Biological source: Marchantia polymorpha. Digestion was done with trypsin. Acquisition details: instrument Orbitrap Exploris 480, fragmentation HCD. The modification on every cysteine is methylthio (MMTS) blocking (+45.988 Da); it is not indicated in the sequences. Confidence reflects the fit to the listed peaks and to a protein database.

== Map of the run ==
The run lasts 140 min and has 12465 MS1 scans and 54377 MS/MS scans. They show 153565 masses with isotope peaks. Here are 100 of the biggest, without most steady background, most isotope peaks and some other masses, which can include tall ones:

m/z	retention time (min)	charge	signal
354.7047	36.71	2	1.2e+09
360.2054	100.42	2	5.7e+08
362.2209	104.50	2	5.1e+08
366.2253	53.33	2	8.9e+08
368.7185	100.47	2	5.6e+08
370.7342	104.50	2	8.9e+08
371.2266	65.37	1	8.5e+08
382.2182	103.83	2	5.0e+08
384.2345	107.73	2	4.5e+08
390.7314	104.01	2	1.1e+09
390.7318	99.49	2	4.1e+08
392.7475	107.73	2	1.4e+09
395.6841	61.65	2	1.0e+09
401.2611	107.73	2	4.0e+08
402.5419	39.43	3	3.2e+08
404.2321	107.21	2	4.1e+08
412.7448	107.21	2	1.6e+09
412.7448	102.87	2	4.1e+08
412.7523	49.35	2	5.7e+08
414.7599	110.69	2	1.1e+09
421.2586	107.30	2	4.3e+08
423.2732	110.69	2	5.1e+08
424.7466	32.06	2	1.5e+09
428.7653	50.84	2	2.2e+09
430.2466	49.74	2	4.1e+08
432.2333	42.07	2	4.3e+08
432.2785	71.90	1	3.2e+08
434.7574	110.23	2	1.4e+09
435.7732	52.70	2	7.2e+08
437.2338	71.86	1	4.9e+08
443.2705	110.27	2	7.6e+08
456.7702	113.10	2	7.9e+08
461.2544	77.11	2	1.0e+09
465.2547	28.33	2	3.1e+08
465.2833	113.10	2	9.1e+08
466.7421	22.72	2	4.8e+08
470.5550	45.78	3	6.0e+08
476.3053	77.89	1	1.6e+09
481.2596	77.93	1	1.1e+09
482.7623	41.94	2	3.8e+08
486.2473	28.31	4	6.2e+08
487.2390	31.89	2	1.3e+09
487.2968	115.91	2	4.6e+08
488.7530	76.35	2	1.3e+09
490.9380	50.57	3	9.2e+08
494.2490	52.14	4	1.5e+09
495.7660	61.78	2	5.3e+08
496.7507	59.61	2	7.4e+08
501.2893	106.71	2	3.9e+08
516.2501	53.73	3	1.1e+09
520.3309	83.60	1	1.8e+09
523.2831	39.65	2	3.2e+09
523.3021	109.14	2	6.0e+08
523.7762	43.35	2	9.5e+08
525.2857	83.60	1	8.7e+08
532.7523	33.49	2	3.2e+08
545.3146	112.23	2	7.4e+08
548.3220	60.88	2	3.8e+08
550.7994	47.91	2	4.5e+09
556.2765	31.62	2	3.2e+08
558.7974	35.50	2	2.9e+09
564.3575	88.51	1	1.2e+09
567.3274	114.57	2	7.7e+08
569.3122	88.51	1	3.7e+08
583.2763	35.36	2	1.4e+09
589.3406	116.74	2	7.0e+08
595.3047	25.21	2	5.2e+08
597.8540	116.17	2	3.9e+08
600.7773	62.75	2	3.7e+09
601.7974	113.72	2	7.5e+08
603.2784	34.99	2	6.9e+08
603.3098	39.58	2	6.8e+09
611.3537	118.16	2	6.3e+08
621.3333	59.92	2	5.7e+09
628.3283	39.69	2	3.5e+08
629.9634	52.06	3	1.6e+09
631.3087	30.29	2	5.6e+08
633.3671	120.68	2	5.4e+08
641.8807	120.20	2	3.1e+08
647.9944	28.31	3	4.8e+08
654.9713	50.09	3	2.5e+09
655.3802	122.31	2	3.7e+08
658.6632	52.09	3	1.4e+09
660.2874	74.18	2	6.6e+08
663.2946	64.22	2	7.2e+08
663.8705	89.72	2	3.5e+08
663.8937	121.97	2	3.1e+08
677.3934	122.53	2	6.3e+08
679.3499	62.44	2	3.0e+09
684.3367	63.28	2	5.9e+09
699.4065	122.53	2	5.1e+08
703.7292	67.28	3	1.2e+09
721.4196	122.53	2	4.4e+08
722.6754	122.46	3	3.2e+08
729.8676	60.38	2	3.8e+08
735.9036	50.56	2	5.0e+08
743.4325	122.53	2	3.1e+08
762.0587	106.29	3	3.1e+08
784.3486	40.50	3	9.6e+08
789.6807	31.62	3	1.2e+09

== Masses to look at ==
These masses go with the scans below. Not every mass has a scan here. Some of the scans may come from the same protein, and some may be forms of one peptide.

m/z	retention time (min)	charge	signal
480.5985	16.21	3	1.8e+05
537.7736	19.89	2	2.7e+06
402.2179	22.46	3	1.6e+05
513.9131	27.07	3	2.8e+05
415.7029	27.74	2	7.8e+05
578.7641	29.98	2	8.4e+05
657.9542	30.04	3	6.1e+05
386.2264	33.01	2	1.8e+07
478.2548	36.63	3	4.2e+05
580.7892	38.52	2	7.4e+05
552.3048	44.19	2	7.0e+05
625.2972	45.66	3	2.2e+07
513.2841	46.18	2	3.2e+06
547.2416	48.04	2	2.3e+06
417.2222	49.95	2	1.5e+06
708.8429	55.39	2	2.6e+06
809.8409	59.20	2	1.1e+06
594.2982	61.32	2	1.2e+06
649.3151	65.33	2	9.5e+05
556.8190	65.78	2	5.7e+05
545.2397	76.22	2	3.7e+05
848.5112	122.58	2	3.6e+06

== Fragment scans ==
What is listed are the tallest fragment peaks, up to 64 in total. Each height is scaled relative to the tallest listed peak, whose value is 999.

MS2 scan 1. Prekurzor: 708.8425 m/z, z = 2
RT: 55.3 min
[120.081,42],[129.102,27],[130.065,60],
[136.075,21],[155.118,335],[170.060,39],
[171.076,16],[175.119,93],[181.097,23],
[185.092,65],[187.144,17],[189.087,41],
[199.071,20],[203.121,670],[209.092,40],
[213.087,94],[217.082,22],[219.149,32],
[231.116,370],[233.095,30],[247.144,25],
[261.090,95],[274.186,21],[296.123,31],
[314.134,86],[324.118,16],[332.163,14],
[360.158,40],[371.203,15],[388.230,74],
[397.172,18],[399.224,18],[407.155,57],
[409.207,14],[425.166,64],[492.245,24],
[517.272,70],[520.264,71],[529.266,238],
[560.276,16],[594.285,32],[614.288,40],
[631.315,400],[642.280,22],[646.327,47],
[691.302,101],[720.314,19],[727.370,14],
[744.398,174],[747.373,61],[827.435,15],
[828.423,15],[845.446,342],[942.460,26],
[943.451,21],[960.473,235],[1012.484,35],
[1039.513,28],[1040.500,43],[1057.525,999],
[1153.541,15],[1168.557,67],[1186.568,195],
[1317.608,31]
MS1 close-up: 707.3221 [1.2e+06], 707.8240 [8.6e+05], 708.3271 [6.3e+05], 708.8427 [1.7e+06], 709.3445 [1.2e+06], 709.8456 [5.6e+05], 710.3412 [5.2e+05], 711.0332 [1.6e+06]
Best match: VMEPDTINENVR, probability 0.99
Fragment assignments:
175.12,y1
185.09,internal PD-CO
189.09,internal DT-CO
199.07,internal DT-H2O
203.12,a2
213.09,internal PD
217.08,internal DT
231.12,b2
233.10,internal ME-CO
261.09,internal ME
274.19,y2
296.12,internal PDT-H2O
314.13,internal PDT
332.16,a3
360.16,b3
371.20,y3-NH3
388.23,y3
517.27,y4
520.26,y9-H2O++
529.27,y9++
614.29,y5-NH3
631.32,y5
727.37,y6-NH3
744.40,y6
827.44,y7-H2O
828.42,y7-NH3
845.45,y7
942.46,y8-H2O
943.45,y8-NH3
960.47,y8
1039.51,y9-H2O
1040.50,y9-NH3
1057.53,y9
1168.56,y10-H2O
1186.57,y10
1317.61,y11

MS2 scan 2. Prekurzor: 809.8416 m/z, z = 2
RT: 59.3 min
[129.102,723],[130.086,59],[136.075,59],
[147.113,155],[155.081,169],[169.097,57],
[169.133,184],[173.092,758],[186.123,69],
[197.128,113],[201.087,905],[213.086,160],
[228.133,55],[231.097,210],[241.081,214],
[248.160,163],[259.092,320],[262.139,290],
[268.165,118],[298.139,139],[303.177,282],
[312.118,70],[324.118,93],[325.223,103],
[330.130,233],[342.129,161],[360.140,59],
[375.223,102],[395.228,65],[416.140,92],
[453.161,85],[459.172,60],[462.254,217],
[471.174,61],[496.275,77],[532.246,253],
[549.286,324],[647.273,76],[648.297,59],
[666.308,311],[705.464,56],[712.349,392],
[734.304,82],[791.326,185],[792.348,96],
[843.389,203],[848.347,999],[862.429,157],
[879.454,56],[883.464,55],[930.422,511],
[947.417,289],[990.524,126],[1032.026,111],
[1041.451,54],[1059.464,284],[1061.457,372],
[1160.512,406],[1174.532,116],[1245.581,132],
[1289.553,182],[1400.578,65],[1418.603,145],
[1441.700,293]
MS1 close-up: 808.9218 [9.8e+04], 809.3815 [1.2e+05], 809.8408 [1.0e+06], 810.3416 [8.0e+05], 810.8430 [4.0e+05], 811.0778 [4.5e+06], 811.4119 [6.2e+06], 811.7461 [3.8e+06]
Best match: AEEETESMYSSIDK, probability 0.99
Fragment assignments:
129.10,y1-H2O
130.09,y1-NH3
136.08,immonium Y
147.11,y1
173.09,a2
201.09,b2
213.09,internal ET-H2O
231.10,internal ET
241.08,internal EE-H2O
259.09,internal EE
262.14,y2
312.12,b3-H2O
330.13,b3
342.13,internal EET-H2O
360.14,internal EET
375.22,y3
459.17,b4
462.25,y4
549.29,y5
712.35,y6
843.39,y7
930.42,y8
1041.45,y9-H2O
1059.46,y9
1160.51,y10
1289.55,y11
1400.58,y12-H2O
1418.60,y12

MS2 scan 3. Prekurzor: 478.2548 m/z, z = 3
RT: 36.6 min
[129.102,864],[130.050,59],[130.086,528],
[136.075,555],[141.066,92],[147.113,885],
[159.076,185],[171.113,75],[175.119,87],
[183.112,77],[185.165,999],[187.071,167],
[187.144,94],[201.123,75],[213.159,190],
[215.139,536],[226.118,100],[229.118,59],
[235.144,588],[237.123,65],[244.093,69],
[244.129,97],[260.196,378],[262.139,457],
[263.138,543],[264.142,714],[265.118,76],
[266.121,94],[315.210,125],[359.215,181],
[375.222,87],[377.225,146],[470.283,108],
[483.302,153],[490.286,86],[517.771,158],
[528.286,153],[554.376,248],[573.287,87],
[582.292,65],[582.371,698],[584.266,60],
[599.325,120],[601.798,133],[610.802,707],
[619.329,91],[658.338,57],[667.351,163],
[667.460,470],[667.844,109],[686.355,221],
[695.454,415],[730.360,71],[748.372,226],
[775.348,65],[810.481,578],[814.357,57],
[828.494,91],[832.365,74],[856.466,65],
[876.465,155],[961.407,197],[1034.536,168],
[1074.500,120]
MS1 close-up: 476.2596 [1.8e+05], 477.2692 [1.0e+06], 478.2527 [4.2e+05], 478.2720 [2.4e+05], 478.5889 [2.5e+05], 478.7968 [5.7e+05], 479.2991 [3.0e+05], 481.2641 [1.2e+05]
Best match: VIGEGTKEETELK, probability 0.99
Fragment assignments:
129.10,y1-H2O
130.09,y1-NH3
147.11,y1
185.17,a2
213.16,b2
244.09,internal GEG
260.20,y2
490.29,y4
517.77,y9++
573.29,y10-H2O++
582.29,y10++
601.80,y11-H2O++
610.80,y11++
619.33,y5
658.34,y12-H2O++
667.35,y12++
730.36,y6-H2O
748.37,y6
876.47,y7
1034.54,y9
Looks chimeric with: RLVGGVIDK (2+, m/z 478.80): y2 262.14, y3 375.22, b5 483.30, b6 582.37, b7 695.45, b8 810.48

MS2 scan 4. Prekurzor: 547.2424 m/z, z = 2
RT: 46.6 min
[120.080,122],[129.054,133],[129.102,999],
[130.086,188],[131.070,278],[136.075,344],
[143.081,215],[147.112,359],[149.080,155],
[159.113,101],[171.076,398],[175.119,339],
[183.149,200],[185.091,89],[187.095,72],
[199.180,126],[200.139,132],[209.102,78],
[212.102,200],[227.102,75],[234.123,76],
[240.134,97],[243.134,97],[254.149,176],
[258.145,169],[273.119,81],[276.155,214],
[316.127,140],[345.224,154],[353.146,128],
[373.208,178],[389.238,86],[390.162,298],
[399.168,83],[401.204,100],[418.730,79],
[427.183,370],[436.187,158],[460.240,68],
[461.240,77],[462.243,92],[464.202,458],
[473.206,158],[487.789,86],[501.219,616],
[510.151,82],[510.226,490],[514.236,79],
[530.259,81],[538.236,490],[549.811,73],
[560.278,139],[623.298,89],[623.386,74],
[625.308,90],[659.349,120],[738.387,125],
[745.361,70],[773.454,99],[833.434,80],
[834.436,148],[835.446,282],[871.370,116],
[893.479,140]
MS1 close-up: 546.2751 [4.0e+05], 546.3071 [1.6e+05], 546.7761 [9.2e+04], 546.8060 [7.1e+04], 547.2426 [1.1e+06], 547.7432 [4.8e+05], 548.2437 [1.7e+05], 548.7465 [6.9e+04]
Best match: unassigned

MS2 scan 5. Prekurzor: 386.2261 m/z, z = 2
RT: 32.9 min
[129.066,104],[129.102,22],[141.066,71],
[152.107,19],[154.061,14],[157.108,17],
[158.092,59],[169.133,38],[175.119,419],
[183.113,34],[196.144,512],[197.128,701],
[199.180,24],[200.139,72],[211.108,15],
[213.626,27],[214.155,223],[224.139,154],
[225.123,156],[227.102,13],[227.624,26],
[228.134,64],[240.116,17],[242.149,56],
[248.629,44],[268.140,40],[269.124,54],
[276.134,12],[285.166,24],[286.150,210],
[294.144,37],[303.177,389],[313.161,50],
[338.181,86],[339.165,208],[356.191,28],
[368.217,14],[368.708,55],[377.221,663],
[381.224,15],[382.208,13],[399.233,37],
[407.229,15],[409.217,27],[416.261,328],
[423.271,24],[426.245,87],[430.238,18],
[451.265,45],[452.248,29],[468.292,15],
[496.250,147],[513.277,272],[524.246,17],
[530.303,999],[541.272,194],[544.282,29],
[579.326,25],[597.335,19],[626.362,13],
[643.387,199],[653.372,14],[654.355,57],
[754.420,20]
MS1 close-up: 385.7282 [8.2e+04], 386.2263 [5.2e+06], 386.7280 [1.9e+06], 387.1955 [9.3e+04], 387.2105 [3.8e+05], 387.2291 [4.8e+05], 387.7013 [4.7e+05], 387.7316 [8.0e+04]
Best match: QLAVGQR, probability 0.45; alternatively other, probability 0.55
Fragment assignments:
157.11,y1-H2O
158.09,y1-NH3
175.12,y1
214.16,a2
224.14,b2-H2O
225.12,b2-NH3
228.13,internal AVG
242.15,b2
285.17,y2-H2O
286.15,y2-NH3
303.18,y2
356.19,internal AVGQ
377.22,prec-H2O++
451.27,b5-H2O
452.25,b5-NH3
513.28,y5-NH3
530.30,y5
579.33,b6-H2O
597.34,b6
626.36,y6-NH3
643.39,y6

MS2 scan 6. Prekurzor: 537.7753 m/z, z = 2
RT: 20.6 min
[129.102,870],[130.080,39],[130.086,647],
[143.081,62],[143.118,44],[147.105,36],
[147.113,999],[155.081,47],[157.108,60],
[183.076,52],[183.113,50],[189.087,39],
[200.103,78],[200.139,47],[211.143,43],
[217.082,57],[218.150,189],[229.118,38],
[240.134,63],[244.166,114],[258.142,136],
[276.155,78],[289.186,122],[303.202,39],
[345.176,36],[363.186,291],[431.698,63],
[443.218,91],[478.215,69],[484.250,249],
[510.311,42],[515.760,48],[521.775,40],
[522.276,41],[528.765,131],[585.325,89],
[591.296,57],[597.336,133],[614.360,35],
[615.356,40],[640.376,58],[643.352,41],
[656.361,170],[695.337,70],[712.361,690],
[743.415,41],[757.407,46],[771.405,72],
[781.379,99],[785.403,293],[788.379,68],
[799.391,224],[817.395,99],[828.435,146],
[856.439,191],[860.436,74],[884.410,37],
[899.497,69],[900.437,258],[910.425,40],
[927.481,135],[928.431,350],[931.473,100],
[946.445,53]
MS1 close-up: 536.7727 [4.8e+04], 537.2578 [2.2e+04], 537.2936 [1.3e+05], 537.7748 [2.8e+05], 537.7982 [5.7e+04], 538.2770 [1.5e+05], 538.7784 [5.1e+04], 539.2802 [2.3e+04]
Best match: RTPELDSEK, probability 0.99
Fragment assignments:
129.10,y1-H2O
130.09,y1-NH3
147.11,y1
189.09,internal SE-CO
217.08,internal SE
229.12,internal LD
258.14,y2-H2O
276.16,y2
345.18,y3-H2O
363.19,y3
478.22,y4
484.25,b4
528.77,prec-H2O++
591.30,y5
597.34,b5
695.34,b6-NH3
712.36,b6
781.38,b7-H2O
799.39,b7
817.40,y7
900.44,y8-H2O
910.43,b8-H2O
928.43,b8
Looks chimeric with: RASAGSLQGVK (2+, m/z 537.31): y3 303.20, b7 643.35, b8 771.41, b9 828.44

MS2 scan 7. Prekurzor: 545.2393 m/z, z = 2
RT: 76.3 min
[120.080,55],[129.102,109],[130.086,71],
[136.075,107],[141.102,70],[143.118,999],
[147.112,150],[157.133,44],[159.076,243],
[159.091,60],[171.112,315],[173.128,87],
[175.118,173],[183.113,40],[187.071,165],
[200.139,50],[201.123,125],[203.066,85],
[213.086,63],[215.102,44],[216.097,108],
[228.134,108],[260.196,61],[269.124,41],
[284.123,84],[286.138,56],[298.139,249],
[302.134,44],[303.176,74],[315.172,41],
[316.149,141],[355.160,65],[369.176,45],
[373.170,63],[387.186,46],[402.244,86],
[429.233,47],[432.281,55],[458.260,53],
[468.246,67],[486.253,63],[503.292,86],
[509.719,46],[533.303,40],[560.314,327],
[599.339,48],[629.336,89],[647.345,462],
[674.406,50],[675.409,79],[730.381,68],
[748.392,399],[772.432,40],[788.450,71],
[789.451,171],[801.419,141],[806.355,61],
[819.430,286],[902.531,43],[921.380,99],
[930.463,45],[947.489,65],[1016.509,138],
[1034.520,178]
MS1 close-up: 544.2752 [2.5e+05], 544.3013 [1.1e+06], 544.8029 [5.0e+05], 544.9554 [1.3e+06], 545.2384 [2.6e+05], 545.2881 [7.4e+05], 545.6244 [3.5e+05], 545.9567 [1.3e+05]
Best match: APDAYYCLK, probability 0.90
Fragment assignments:
129.10,y1-H2O
130.09,y1-NH3
136.08,immonium Y
141.10,a2
147.11,y1
260.20,y2
284.12,b3
355.16,b4
509.72,y8++
806.36,y6
921.38,y7
Looks chimeric with: AVDSLLSQATSGTVQR (3+, m/z 544.95): b2 171.11, y1 175.12, b3 286.14, y2 303.18, b4 373.17, y3 402.24, b5 486.25, y4 503.29, y5 560.31, b6 599.34, y6 647.35, y7 748.39, y8 819.43, y9 947.49, y10 1034.52

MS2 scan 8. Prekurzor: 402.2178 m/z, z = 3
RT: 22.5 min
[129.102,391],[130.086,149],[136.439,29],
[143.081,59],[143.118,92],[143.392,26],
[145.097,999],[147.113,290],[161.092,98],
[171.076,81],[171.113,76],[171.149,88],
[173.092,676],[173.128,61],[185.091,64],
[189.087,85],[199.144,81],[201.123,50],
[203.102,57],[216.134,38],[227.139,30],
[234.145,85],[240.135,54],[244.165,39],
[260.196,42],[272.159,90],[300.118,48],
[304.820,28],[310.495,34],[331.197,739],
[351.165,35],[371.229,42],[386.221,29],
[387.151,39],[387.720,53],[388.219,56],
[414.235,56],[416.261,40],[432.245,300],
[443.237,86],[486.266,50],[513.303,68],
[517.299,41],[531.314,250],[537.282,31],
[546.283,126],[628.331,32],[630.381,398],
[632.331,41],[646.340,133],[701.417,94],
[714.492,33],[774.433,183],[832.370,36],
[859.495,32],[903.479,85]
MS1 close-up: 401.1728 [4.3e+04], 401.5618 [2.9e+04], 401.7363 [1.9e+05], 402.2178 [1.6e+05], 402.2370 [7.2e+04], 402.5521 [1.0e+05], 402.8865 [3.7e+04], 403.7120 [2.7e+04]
Best match: ISTEKEEQIK, probability 0.99
Fragment assignments:
129.10,y1-H2O
130.09,y1-NH3
147.11,y1
173.13,a2
201.12,b2
260.20,y2
371.23,y3-NH3
387.72,y6++
443.24,y7-H2O++
517.30,y4
537.28,y9-H2O++
546.28,y9++
628.33,y5-H2O
646.34,y5
774.43,y6
903.48,y7
Looks chimeric with: TAVVTPSK (2+, m/z 401.74): b2 173.09, y2 234.15, b3 272.16, y3 331.20, y4 432.25, y5 531.31, y6 630.38, y7 701.42

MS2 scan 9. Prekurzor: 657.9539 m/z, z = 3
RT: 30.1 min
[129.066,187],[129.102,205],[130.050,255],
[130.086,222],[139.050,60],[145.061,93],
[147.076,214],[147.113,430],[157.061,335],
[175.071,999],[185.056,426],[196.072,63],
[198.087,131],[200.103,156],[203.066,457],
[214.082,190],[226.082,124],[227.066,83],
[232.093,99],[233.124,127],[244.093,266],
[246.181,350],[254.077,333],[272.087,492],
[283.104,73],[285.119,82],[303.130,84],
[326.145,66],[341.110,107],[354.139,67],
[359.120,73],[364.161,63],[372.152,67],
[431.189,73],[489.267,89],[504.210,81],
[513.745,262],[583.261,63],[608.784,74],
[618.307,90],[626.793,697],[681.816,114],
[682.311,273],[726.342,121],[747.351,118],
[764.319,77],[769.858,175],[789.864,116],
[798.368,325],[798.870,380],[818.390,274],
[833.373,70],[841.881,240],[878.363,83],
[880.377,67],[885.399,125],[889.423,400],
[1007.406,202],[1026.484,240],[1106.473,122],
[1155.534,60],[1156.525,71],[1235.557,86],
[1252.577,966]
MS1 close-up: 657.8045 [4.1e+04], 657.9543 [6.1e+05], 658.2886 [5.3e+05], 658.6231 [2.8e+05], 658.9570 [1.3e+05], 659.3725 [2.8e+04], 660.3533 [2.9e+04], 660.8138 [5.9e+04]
Best match: DSSSGSAQPEHAAEENEVK, probability 0.99
Fragment assignments:
129.10,y1-H2O
130.09,y1-NH3
145.06,internal SG
147.11,y1
175.07,a2
185.06,b2-H2O
200.10,internal AQ
203.07,b2
214.08,internal SSG-H2O
226.08,internal EN-H2O
232.09,internal SSG
244.09,internal EN
246.18,y2
272.09,b3-H2O
303.13,internal SGSA
359.12,b4-H2O
364.16,internal PEH
489.27,y4
513.75,y9++
618.31,y5
626.79,y11++
681.82,y12-H2O++
682.31,y12-NH3++
726.34,y13++
747.35,y6
769.86,y14++
798.37,y15++
798.87,y15++ 13C
818.39,y7
833.37,y16-NH3++
841.88,y16++
885.40,y17++
889.42,y8
1026.48,y9
1155.53,y10
1235.56,y11-NH3
1252.58,y11

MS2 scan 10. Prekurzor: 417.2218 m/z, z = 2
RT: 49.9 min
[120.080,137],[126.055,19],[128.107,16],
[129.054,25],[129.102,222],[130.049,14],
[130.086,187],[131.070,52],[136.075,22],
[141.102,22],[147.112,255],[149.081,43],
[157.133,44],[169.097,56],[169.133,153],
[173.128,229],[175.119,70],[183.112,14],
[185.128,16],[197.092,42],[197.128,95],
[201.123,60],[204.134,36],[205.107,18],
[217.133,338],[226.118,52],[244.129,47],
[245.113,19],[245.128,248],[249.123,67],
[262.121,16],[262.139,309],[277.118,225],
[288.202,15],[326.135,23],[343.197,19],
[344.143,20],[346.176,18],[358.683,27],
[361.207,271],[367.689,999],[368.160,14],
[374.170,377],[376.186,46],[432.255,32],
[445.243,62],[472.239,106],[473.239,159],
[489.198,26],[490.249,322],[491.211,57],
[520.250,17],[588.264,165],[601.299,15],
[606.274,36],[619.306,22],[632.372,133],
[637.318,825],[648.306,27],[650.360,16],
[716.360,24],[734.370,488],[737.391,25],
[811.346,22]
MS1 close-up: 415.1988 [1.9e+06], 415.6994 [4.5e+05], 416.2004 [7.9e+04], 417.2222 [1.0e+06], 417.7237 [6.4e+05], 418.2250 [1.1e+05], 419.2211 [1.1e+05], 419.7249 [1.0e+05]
Best match: VPFEVDK, probability 0.99
Fragment assignments:
120.08,immonium F
129.10,y1-H2O
130.09,y1-NH3
147.11,y1
169.13,a2
197.13,b2
217.13,internal PF-CO
244.13,y2-H2O
245.11,y2-NH3
245.13,internal PF
249.12,internal FE-CO
262.14,y2
277.12,internal FE
326.14,internal EVD-H2O
343.20,y3-H2O
344.14,internal EVD
358.68,y6-H2O++
361.21,y3
367.69,y6++
374.17,internal PFE
376.19,internal FEV
445.24,a4
472.24,y4-H2O
473.24,b4
490.25,y4
491.21,internal FEVD
588.26,internal PFEVD
619.31,y5-H2O
637.32,y5
716.36,y6-H2O
734.37,y6

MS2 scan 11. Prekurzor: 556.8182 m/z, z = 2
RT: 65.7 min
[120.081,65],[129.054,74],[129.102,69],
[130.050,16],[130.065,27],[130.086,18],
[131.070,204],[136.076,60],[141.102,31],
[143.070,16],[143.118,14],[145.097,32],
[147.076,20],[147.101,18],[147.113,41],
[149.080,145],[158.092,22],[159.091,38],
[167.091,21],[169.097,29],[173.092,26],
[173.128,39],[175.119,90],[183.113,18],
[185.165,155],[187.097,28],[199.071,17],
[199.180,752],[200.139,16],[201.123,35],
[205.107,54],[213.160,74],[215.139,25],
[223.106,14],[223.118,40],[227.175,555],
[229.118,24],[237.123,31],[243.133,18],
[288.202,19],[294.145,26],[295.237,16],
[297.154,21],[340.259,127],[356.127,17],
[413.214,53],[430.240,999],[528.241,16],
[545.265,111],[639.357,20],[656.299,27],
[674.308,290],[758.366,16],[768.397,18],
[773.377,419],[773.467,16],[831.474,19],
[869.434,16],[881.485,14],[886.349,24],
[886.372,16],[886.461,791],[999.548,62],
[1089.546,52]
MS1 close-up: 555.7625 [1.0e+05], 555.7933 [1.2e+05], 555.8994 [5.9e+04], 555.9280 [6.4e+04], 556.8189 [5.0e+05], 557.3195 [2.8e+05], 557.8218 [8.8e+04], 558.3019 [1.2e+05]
Best match: IILVEDPASR, probability 0.99
Fragment assignments:
141.10,internal PA-CO
158.09,y1-NH3
169.10,internal PA
175.12,y1
185.17,internal LV-CO
199.18,a2
201.12,internal VE-CO
213.16,internal LV
227.18,b2
229.12,internal VE
340.26,b3
413.21,y4-NH3
430.24,y4
528.24,y5-NH3
545.27,y5
656.30,y6-H2O
674.31,y6
773.38,y7
869.43,y8-NH3
886.46,y8
999.55,y9

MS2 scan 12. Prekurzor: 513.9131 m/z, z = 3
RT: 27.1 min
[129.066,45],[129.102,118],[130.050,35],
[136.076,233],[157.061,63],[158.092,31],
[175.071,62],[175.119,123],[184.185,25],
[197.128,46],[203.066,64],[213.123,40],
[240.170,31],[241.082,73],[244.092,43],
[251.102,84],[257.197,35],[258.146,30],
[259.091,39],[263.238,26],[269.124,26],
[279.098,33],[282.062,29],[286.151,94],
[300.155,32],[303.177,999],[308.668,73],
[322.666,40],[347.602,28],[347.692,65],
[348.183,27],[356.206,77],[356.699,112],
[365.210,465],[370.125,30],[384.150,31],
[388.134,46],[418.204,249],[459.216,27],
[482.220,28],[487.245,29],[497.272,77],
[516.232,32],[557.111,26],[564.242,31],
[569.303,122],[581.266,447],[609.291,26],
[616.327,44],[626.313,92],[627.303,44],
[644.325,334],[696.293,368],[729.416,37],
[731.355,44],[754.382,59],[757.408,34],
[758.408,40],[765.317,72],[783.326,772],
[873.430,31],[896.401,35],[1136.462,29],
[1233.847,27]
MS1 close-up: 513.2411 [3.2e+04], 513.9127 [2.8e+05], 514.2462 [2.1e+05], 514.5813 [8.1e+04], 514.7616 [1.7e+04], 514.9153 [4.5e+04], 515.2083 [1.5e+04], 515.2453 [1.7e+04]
Best match: KKEEEISDYDQR, probability 0.99
Fragment assignments:
129.10,b2++
136.08,immonium Y
158.09,y1-NH3
175.07,internal SD-CO
175.12,y1
203.07,internal SD
240.17,b2-NH3
241.08,internal EE-H2O
244.09,internal DQ
251.10,internal DY-CO
257.20,b2
258.15,b4++
259.09,internal EE
279.10,internal DY
286.15,y2-NH3
303.18,y2
322.67,b5++
370.13,internal EEE-H2O
388.13,internal EEE
418.20,y3
497.27,b4-H2O
516.23,internal KEEE
564.24,y4-NH3
581.27,y4
616.33,a5
626.31,b5-H2O
627.30,b5-NH3
644.33,b5
696.29,y5
729.42,a6
757.41,b6
765.32,y6-H2O
783.33,y6

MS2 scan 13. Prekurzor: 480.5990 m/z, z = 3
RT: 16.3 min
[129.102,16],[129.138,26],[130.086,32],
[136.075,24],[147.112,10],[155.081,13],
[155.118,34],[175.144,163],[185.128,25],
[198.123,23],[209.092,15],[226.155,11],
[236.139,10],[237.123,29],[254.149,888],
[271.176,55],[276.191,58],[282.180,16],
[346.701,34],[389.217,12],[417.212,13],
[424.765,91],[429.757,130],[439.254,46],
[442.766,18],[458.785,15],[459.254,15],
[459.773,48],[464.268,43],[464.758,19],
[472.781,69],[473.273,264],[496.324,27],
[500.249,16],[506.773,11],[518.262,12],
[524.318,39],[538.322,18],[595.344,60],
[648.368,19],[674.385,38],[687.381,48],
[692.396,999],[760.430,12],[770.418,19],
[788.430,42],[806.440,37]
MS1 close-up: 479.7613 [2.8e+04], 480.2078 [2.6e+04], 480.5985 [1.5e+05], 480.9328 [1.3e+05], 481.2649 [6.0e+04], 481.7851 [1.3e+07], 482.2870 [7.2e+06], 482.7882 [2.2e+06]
Best match: VGTAVHNQHHLVK, probability 0.90
Fragment assignments:
129.10,a2
130.09,y1-NH3
147.11,y1
496.32,y4
506.77,y8++

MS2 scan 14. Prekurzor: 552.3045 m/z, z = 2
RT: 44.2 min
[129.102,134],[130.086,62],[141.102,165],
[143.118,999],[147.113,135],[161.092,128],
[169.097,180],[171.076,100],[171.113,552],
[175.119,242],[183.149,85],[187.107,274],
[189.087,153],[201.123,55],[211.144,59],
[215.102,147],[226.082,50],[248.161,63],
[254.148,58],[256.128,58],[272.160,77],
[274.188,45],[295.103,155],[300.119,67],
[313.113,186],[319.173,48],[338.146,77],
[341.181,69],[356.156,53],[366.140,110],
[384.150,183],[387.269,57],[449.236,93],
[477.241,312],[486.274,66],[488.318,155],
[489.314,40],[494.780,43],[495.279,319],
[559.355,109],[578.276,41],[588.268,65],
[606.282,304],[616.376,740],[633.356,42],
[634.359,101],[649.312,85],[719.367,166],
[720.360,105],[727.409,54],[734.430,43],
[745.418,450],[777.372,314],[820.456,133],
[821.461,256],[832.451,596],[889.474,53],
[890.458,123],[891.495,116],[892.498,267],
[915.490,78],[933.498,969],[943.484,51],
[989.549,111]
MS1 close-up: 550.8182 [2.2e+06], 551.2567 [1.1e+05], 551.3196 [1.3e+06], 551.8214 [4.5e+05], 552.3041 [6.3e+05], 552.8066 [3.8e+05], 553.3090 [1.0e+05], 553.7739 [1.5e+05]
Best match: AVTSEGATLVR, probability 0.99
Fragment assignments:
143.12,a2
161.09,internal TS-CO
171.08,internal TS-H2O
171.11,b2
175.12,y1
189.09,internal TS
201.12,internal VT
254.15,b3-H2O
272.16,b3
274.19,y2
341.18,b4-H2O
387.27,y3
488.32,y4
559.36,y5
616.38,y6
727.41,y7-H2O
745.42,y7
832.45,y8
915.49,y9-H2O
933.50,y9
Looks chimeric with: DVIGAAETGSGK (2+, m/z 552.78): y1 147.11, b2 215.10, y5 449.24, y6 578.28, y7 649.31, y9 777.37, y10 890.46

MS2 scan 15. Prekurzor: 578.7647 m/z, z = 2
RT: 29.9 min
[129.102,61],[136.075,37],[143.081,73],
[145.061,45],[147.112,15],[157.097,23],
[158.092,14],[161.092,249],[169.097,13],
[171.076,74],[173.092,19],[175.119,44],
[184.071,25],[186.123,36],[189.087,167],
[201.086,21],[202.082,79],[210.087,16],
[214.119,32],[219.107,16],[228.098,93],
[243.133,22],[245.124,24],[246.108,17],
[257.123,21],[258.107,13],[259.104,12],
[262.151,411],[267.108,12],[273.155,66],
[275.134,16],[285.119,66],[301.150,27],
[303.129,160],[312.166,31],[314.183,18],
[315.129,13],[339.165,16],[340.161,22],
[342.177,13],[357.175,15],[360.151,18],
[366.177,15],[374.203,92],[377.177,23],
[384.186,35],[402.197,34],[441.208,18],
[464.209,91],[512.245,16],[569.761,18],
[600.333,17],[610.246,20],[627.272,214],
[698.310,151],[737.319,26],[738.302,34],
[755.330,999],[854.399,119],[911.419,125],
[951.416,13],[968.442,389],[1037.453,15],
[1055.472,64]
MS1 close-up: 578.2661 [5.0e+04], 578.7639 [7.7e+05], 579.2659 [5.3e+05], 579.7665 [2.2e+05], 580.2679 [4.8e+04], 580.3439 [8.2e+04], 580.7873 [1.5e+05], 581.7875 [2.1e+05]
Best match: TSGGVGAYSDSR, probability 0.99
Fragment assignments:
129.10,internal GV-CO
136.08,immonium Y
145.06,internal SG
157.10,internal GV
158.09,y1-NH3
161.09,a2
171.08,b2-H2O
175.12,y1
184.07,internal SGG-H2O
189.09,b2
202.08,internal SGG
214.12,internal GGV
228.10,b3-H2O
245.12,y2-NH3
246.11,b3
262.15,y2
275.13,a4
285.12,b4-H2O
301.15,internal SGGV
303.13,b4
360.15,y3-NH3
374.20,a5
377.18,y3
384.19,b5-H2O
402.20,b5
441.21,b6-H2O
464.21,y4
512.25,b7-H2O
569.76,prec-H2O++
610.25,y5-NH3
627.27,y5
698.31,y6
737.32,y7-H2O
738.30,y7-NH3
755.33,y7
854.40,y8
911.42,y9
951.42,y10-NH3
968.44,y10
1037.45,y11-H2O
1055.47,y11

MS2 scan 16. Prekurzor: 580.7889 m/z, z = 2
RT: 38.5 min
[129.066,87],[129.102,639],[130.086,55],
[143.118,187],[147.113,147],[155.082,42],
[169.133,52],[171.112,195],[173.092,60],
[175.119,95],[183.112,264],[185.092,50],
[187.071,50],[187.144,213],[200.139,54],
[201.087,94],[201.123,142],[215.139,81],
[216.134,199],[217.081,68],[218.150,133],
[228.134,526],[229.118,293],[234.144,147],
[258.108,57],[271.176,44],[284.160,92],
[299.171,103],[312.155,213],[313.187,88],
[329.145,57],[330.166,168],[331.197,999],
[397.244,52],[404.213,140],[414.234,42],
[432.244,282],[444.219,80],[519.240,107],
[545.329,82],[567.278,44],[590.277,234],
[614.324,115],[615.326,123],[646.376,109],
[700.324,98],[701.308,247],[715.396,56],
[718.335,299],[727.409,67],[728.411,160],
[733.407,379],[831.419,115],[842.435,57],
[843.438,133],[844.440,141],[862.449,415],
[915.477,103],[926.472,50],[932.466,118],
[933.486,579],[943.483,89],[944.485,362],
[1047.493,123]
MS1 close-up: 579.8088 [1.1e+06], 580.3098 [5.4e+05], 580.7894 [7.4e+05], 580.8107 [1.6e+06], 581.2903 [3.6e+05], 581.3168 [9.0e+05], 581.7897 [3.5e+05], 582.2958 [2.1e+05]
Best match: LDTIQADGEAK, probability 0.90
Fragment assignments:
129.10,y1-H2O
130.09,y1-NH3
147.11,y1
200.14,y2-H2O
201.12,a2
218.15,y2
229.12,b2
258.11,internal GEA
312.16,b3-H2O
313.19,internal IQA
330.17,b3
404.21,y4
414.23,internal TIQA
519.24,y5
590.28,y6
700.32,y7-H2O
701.31,y7-NH3
718.34,y7
831.42,y8
932.47,y9
1047.49,y10
Looks chimeric with: GAVAESTLTPSK (2+, m/z 580.81): b2 129.07, b3 228.13, y2 234.14, b4 299.17, y3 331.20, y4 432.24, y5 545.33, y6 646.38, y7 733.41, y8 862.45, y9 933.49

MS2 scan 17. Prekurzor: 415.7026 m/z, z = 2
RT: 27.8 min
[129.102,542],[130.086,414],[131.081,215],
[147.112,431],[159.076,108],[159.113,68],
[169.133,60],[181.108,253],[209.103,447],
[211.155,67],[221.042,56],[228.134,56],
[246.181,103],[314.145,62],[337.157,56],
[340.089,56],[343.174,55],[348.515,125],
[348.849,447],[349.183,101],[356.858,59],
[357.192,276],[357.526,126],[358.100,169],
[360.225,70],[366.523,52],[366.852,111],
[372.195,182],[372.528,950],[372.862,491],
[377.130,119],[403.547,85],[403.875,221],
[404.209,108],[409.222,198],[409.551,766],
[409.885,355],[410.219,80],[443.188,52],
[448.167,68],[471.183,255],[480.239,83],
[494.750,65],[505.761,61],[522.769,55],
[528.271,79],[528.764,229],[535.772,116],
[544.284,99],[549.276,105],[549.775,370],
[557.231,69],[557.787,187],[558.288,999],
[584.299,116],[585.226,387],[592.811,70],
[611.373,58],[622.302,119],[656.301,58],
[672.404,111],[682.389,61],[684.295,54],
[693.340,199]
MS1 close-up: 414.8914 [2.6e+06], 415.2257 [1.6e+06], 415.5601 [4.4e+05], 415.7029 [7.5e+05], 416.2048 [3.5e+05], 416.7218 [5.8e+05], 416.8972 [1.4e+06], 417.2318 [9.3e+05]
Best match: HACLNVK, probability 0.99
Fragment assignments:
129.10,y1-H2O
130.09,y1-NH3
147.11,y1
181.11,a2
209.10,b2
246.18,y2
340.09,b3-H2O
358.10,b3
360.23,y3
377.13,internal CLN
443.19,a4
448.17,internal ACLN
471.18,b4
557.23,a5
585.23,b5
622.30,y5
656.30,a6
684.30,b6
693.34,y6

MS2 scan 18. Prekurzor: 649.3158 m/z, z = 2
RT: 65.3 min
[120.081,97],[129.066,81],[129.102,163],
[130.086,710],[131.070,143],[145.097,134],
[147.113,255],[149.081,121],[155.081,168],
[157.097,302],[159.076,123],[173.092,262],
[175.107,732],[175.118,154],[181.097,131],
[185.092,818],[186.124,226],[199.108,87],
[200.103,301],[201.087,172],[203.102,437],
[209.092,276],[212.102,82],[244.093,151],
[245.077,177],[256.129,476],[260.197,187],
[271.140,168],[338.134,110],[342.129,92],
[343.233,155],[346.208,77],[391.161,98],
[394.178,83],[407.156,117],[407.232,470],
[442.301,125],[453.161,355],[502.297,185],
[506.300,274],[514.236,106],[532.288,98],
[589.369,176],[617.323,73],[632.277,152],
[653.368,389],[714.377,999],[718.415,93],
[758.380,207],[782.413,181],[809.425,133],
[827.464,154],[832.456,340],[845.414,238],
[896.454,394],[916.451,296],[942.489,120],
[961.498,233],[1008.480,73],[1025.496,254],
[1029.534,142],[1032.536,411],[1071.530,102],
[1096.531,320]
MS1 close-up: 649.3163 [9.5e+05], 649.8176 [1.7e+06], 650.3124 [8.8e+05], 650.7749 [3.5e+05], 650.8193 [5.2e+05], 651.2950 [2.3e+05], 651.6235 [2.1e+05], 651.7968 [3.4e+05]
Best match: EPEDLPDEVVR, probability 0.99
Fragment assignments:
175.12,y1
199.11,a2
209.09,b2-H2O
338.13,b3-H2O
453.16,b4-H2O
502.30,y4
617.32,y5
714.38,y6
827.46,y7
942.49,y8
1071.53,y9

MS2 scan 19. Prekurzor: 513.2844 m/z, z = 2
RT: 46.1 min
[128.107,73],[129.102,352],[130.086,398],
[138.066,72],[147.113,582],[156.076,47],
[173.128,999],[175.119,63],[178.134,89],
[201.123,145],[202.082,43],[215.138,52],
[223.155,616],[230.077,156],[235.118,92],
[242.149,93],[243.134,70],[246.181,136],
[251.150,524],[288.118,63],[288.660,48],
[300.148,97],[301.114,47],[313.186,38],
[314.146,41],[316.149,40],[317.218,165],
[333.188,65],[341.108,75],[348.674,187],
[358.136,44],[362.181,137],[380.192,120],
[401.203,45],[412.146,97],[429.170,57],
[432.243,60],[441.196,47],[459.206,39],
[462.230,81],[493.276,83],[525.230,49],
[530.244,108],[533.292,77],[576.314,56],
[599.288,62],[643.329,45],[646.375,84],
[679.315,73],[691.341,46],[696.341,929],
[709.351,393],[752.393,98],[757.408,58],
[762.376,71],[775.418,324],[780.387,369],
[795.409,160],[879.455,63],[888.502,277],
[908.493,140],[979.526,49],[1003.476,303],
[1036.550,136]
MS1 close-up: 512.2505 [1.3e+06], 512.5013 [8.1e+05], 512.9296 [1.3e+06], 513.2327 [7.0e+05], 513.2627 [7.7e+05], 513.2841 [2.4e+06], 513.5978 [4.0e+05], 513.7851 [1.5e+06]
Best match: HLELTDAVK, probability 0.99
Fragment assignments:
129.10,y1-H2O
130.09,y1-NH3
147.11,y1
215.14,internal LT
223.16,a2
243.13,internal LE
246.18,y2
251.15,b2
288.12,internal TDA
288.66,b5-H2O++
317.22,y3
362.18,b3-H2O
380.19,b3
401.20,internal LTDA
432.24,y4
459.21,internal ELTD
493.28,b4
533.29,y5
576.31,b5-H2O
646.38,y6
691.34,b6-H2O
709.35,b6
752.39,a7
757.41,y7-H2O
762.38,b7-H2O
775.42,y7
780.39,b7
879.46,b8
888.50,y8
Looks chimeric with: TVDNAGALVPHEASR (3+, m/z 512.93): y1 175.12, b2 201.12, b3 316.15, y3 333.19, y4 462.23, y5 599.29, y6 696.34, y7 795.41, y8 908.49, y9 979.53, y10 1036.55

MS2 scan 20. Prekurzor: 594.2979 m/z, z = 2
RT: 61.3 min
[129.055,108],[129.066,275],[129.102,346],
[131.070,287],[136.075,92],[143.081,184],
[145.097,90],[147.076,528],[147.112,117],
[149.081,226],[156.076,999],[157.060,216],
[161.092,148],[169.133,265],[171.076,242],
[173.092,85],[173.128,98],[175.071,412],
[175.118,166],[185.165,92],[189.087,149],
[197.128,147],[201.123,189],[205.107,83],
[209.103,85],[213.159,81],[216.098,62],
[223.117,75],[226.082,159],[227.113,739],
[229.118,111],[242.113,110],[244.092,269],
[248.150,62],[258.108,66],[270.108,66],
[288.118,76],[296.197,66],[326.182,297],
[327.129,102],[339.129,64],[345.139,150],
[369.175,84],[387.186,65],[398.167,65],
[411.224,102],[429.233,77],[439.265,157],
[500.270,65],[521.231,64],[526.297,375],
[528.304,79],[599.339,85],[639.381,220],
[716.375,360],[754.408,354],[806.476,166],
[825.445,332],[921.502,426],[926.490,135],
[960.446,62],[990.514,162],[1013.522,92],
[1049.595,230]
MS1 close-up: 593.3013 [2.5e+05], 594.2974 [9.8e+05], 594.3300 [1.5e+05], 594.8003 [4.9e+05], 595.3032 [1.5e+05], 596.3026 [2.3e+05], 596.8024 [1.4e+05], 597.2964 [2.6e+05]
Best match: SSSTADLSLVAH, probability 0.99
Fragment assignments:
145.10,internal TA-CO
147.08,a2
156.08,y1
157.06,b2-H2O
161.09,internal ST-CO
171.08,internal ST-H2O
173.09,internal TA
173.13,internal LS-CO
175.07,b2
185.17,internal LV-CO
189.09,internal ST
201.12,internal LS
209.10,y2-H2O
213.16,internal LV
227.11,y2
229.12,internal DL
244.09,b3-H2O
270.11,internal TAD-H2O
288.12,internal TAD
326.18,y3
345.14,b4-H2O
387.19,internal ADLS
429.23,internal DLSL
439.27,y4
526.30,y5
639.38,y6
754.41,y7
825.45,y8
926.49,y9
1013.52,y10

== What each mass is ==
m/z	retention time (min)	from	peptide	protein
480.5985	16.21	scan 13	VGTAVHNQHHLVK	Sigma 54 modulation/S30EA ribosomal protein C-terminal domain-containing protein (A0A176W9G9)
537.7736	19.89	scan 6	RTPELDSEK	UVR domain-containing protein (A0A176VF56)
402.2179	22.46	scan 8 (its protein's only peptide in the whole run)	ISTEKEEQIK	RING-type E3 ubiquitin transferase (A0AAF6ATH7) (rests on one peptide)
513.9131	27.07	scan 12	KKEEEISDYDQR	UVR domain-containing protein (A0A176VF56)
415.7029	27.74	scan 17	HACLNVK	VOC domain-containing protein (A0A176WMS5)
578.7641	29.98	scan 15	TSGGVGAYSDSR	Aminotransferase class I/classII large domain-containing protein (A0A176WKI5)
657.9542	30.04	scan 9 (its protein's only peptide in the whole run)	DSSSGSAQPEHAAEENEVK	ACB domain-containing protein (A0A176VJE2) (rests on one peptide)
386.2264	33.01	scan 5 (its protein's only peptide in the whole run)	QLAVGQR (only a guess)	Uncharacterized protein (A0A176W5L4), if the peptide is right (rests on one peptide)
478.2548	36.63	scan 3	VIGEGTKEETELK	UVR domain-containing protein (A0A176VF56)
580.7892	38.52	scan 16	LDTIQADGEAK	BAG domain-containing protein (A0A176WDI6)
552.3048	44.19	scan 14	AVTSEGATLVR	Altered inheritance of mitochondria protein 24, mitochondrial (A0AAF6BZW3)
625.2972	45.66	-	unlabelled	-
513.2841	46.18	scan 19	HLELTDAVK	Sigma 54 modulation/S30EA ribosomal protein C-terminal domain-containing protein (A0A176W9G9)
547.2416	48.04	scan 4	unlabelled	-
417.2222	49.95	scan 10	VPFEVDK	Altered inheritance of mitochondria protein 24, mitochondrial (A0AAF6BZW3)
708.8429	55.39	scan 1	VMEPDTINENVR	Aminotransferase class I/classII large domain-containing protein (A0A176WKI5)
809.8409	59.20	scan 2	AEEETESMYSSIDK	Sigma 54 modulation/S30EA ribosomal protein C-terminal domain-containing protein (A0A176W9G9)
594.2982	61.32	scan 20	SSSTADLSLVAH	VOC domain-containing protein (A0A176WMS5)
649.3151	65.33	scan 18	EPEDLPDEVVR	Sigma 54 modulation/S30EA ribosomal protein C-terminal domain-containing protein (A0A176W9G9)
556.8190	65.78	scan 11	IILVEDPASR	BAG domain-containing protein (A0A176WDI6)
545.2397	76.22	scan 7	APDAYYCLK	Aminotransferase class I/classII large domain-containing protein (A0A176WKI5)
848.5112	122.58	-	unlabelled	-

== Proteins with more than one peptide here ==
- Scans 1, 7 and 15: 3 peptides of Aminotransferase class I/classII large domain-containing protein (AXG93_4689s1670, A0A176WKI5). These scans cover residues 6-17, 97-108 and 412-420 of its 481 residues.
- Scans 2, 13, 18 and 19: 4 peptides of Sigma 54 modulation/S30EA ribosomal protein C-terminal domain-containing protein (AXG93_1513s1140, A0A176W9G9). These scans cover residues 107-115, 122-134, 170-183 and 232-242 of its 311 residues.
- Scans 3, 6 and 12: 3 peptides of UVR domain-containing protein (AXG93_1040s1440, A0A176VF56). These scans cover residues 650-662, 685-696 and 850-858 of its 1033 residues.
- Scans 10 and 14: 2 peptides of Altered inheritance of mitochondria protein 24, mitochondrial (Mp_7g15440, A0AAF6BZW3). These scans cover residues 74-80 and 136-146 of its 304 residues.
- Scans 11 and 16: 2 peptides of BAG domain-containing protein (AXG93_4295s1410, A0A176WDI6). These scans cover residues 163-172 and 238-248 of its 316 residues.
- Scans 17 and 20: 2 peptides of VOC domain-containing protein (AXG93_2953s1010, A0A176WMS5). These scans cover residues 168-179 and 417-423 of its 468 residues.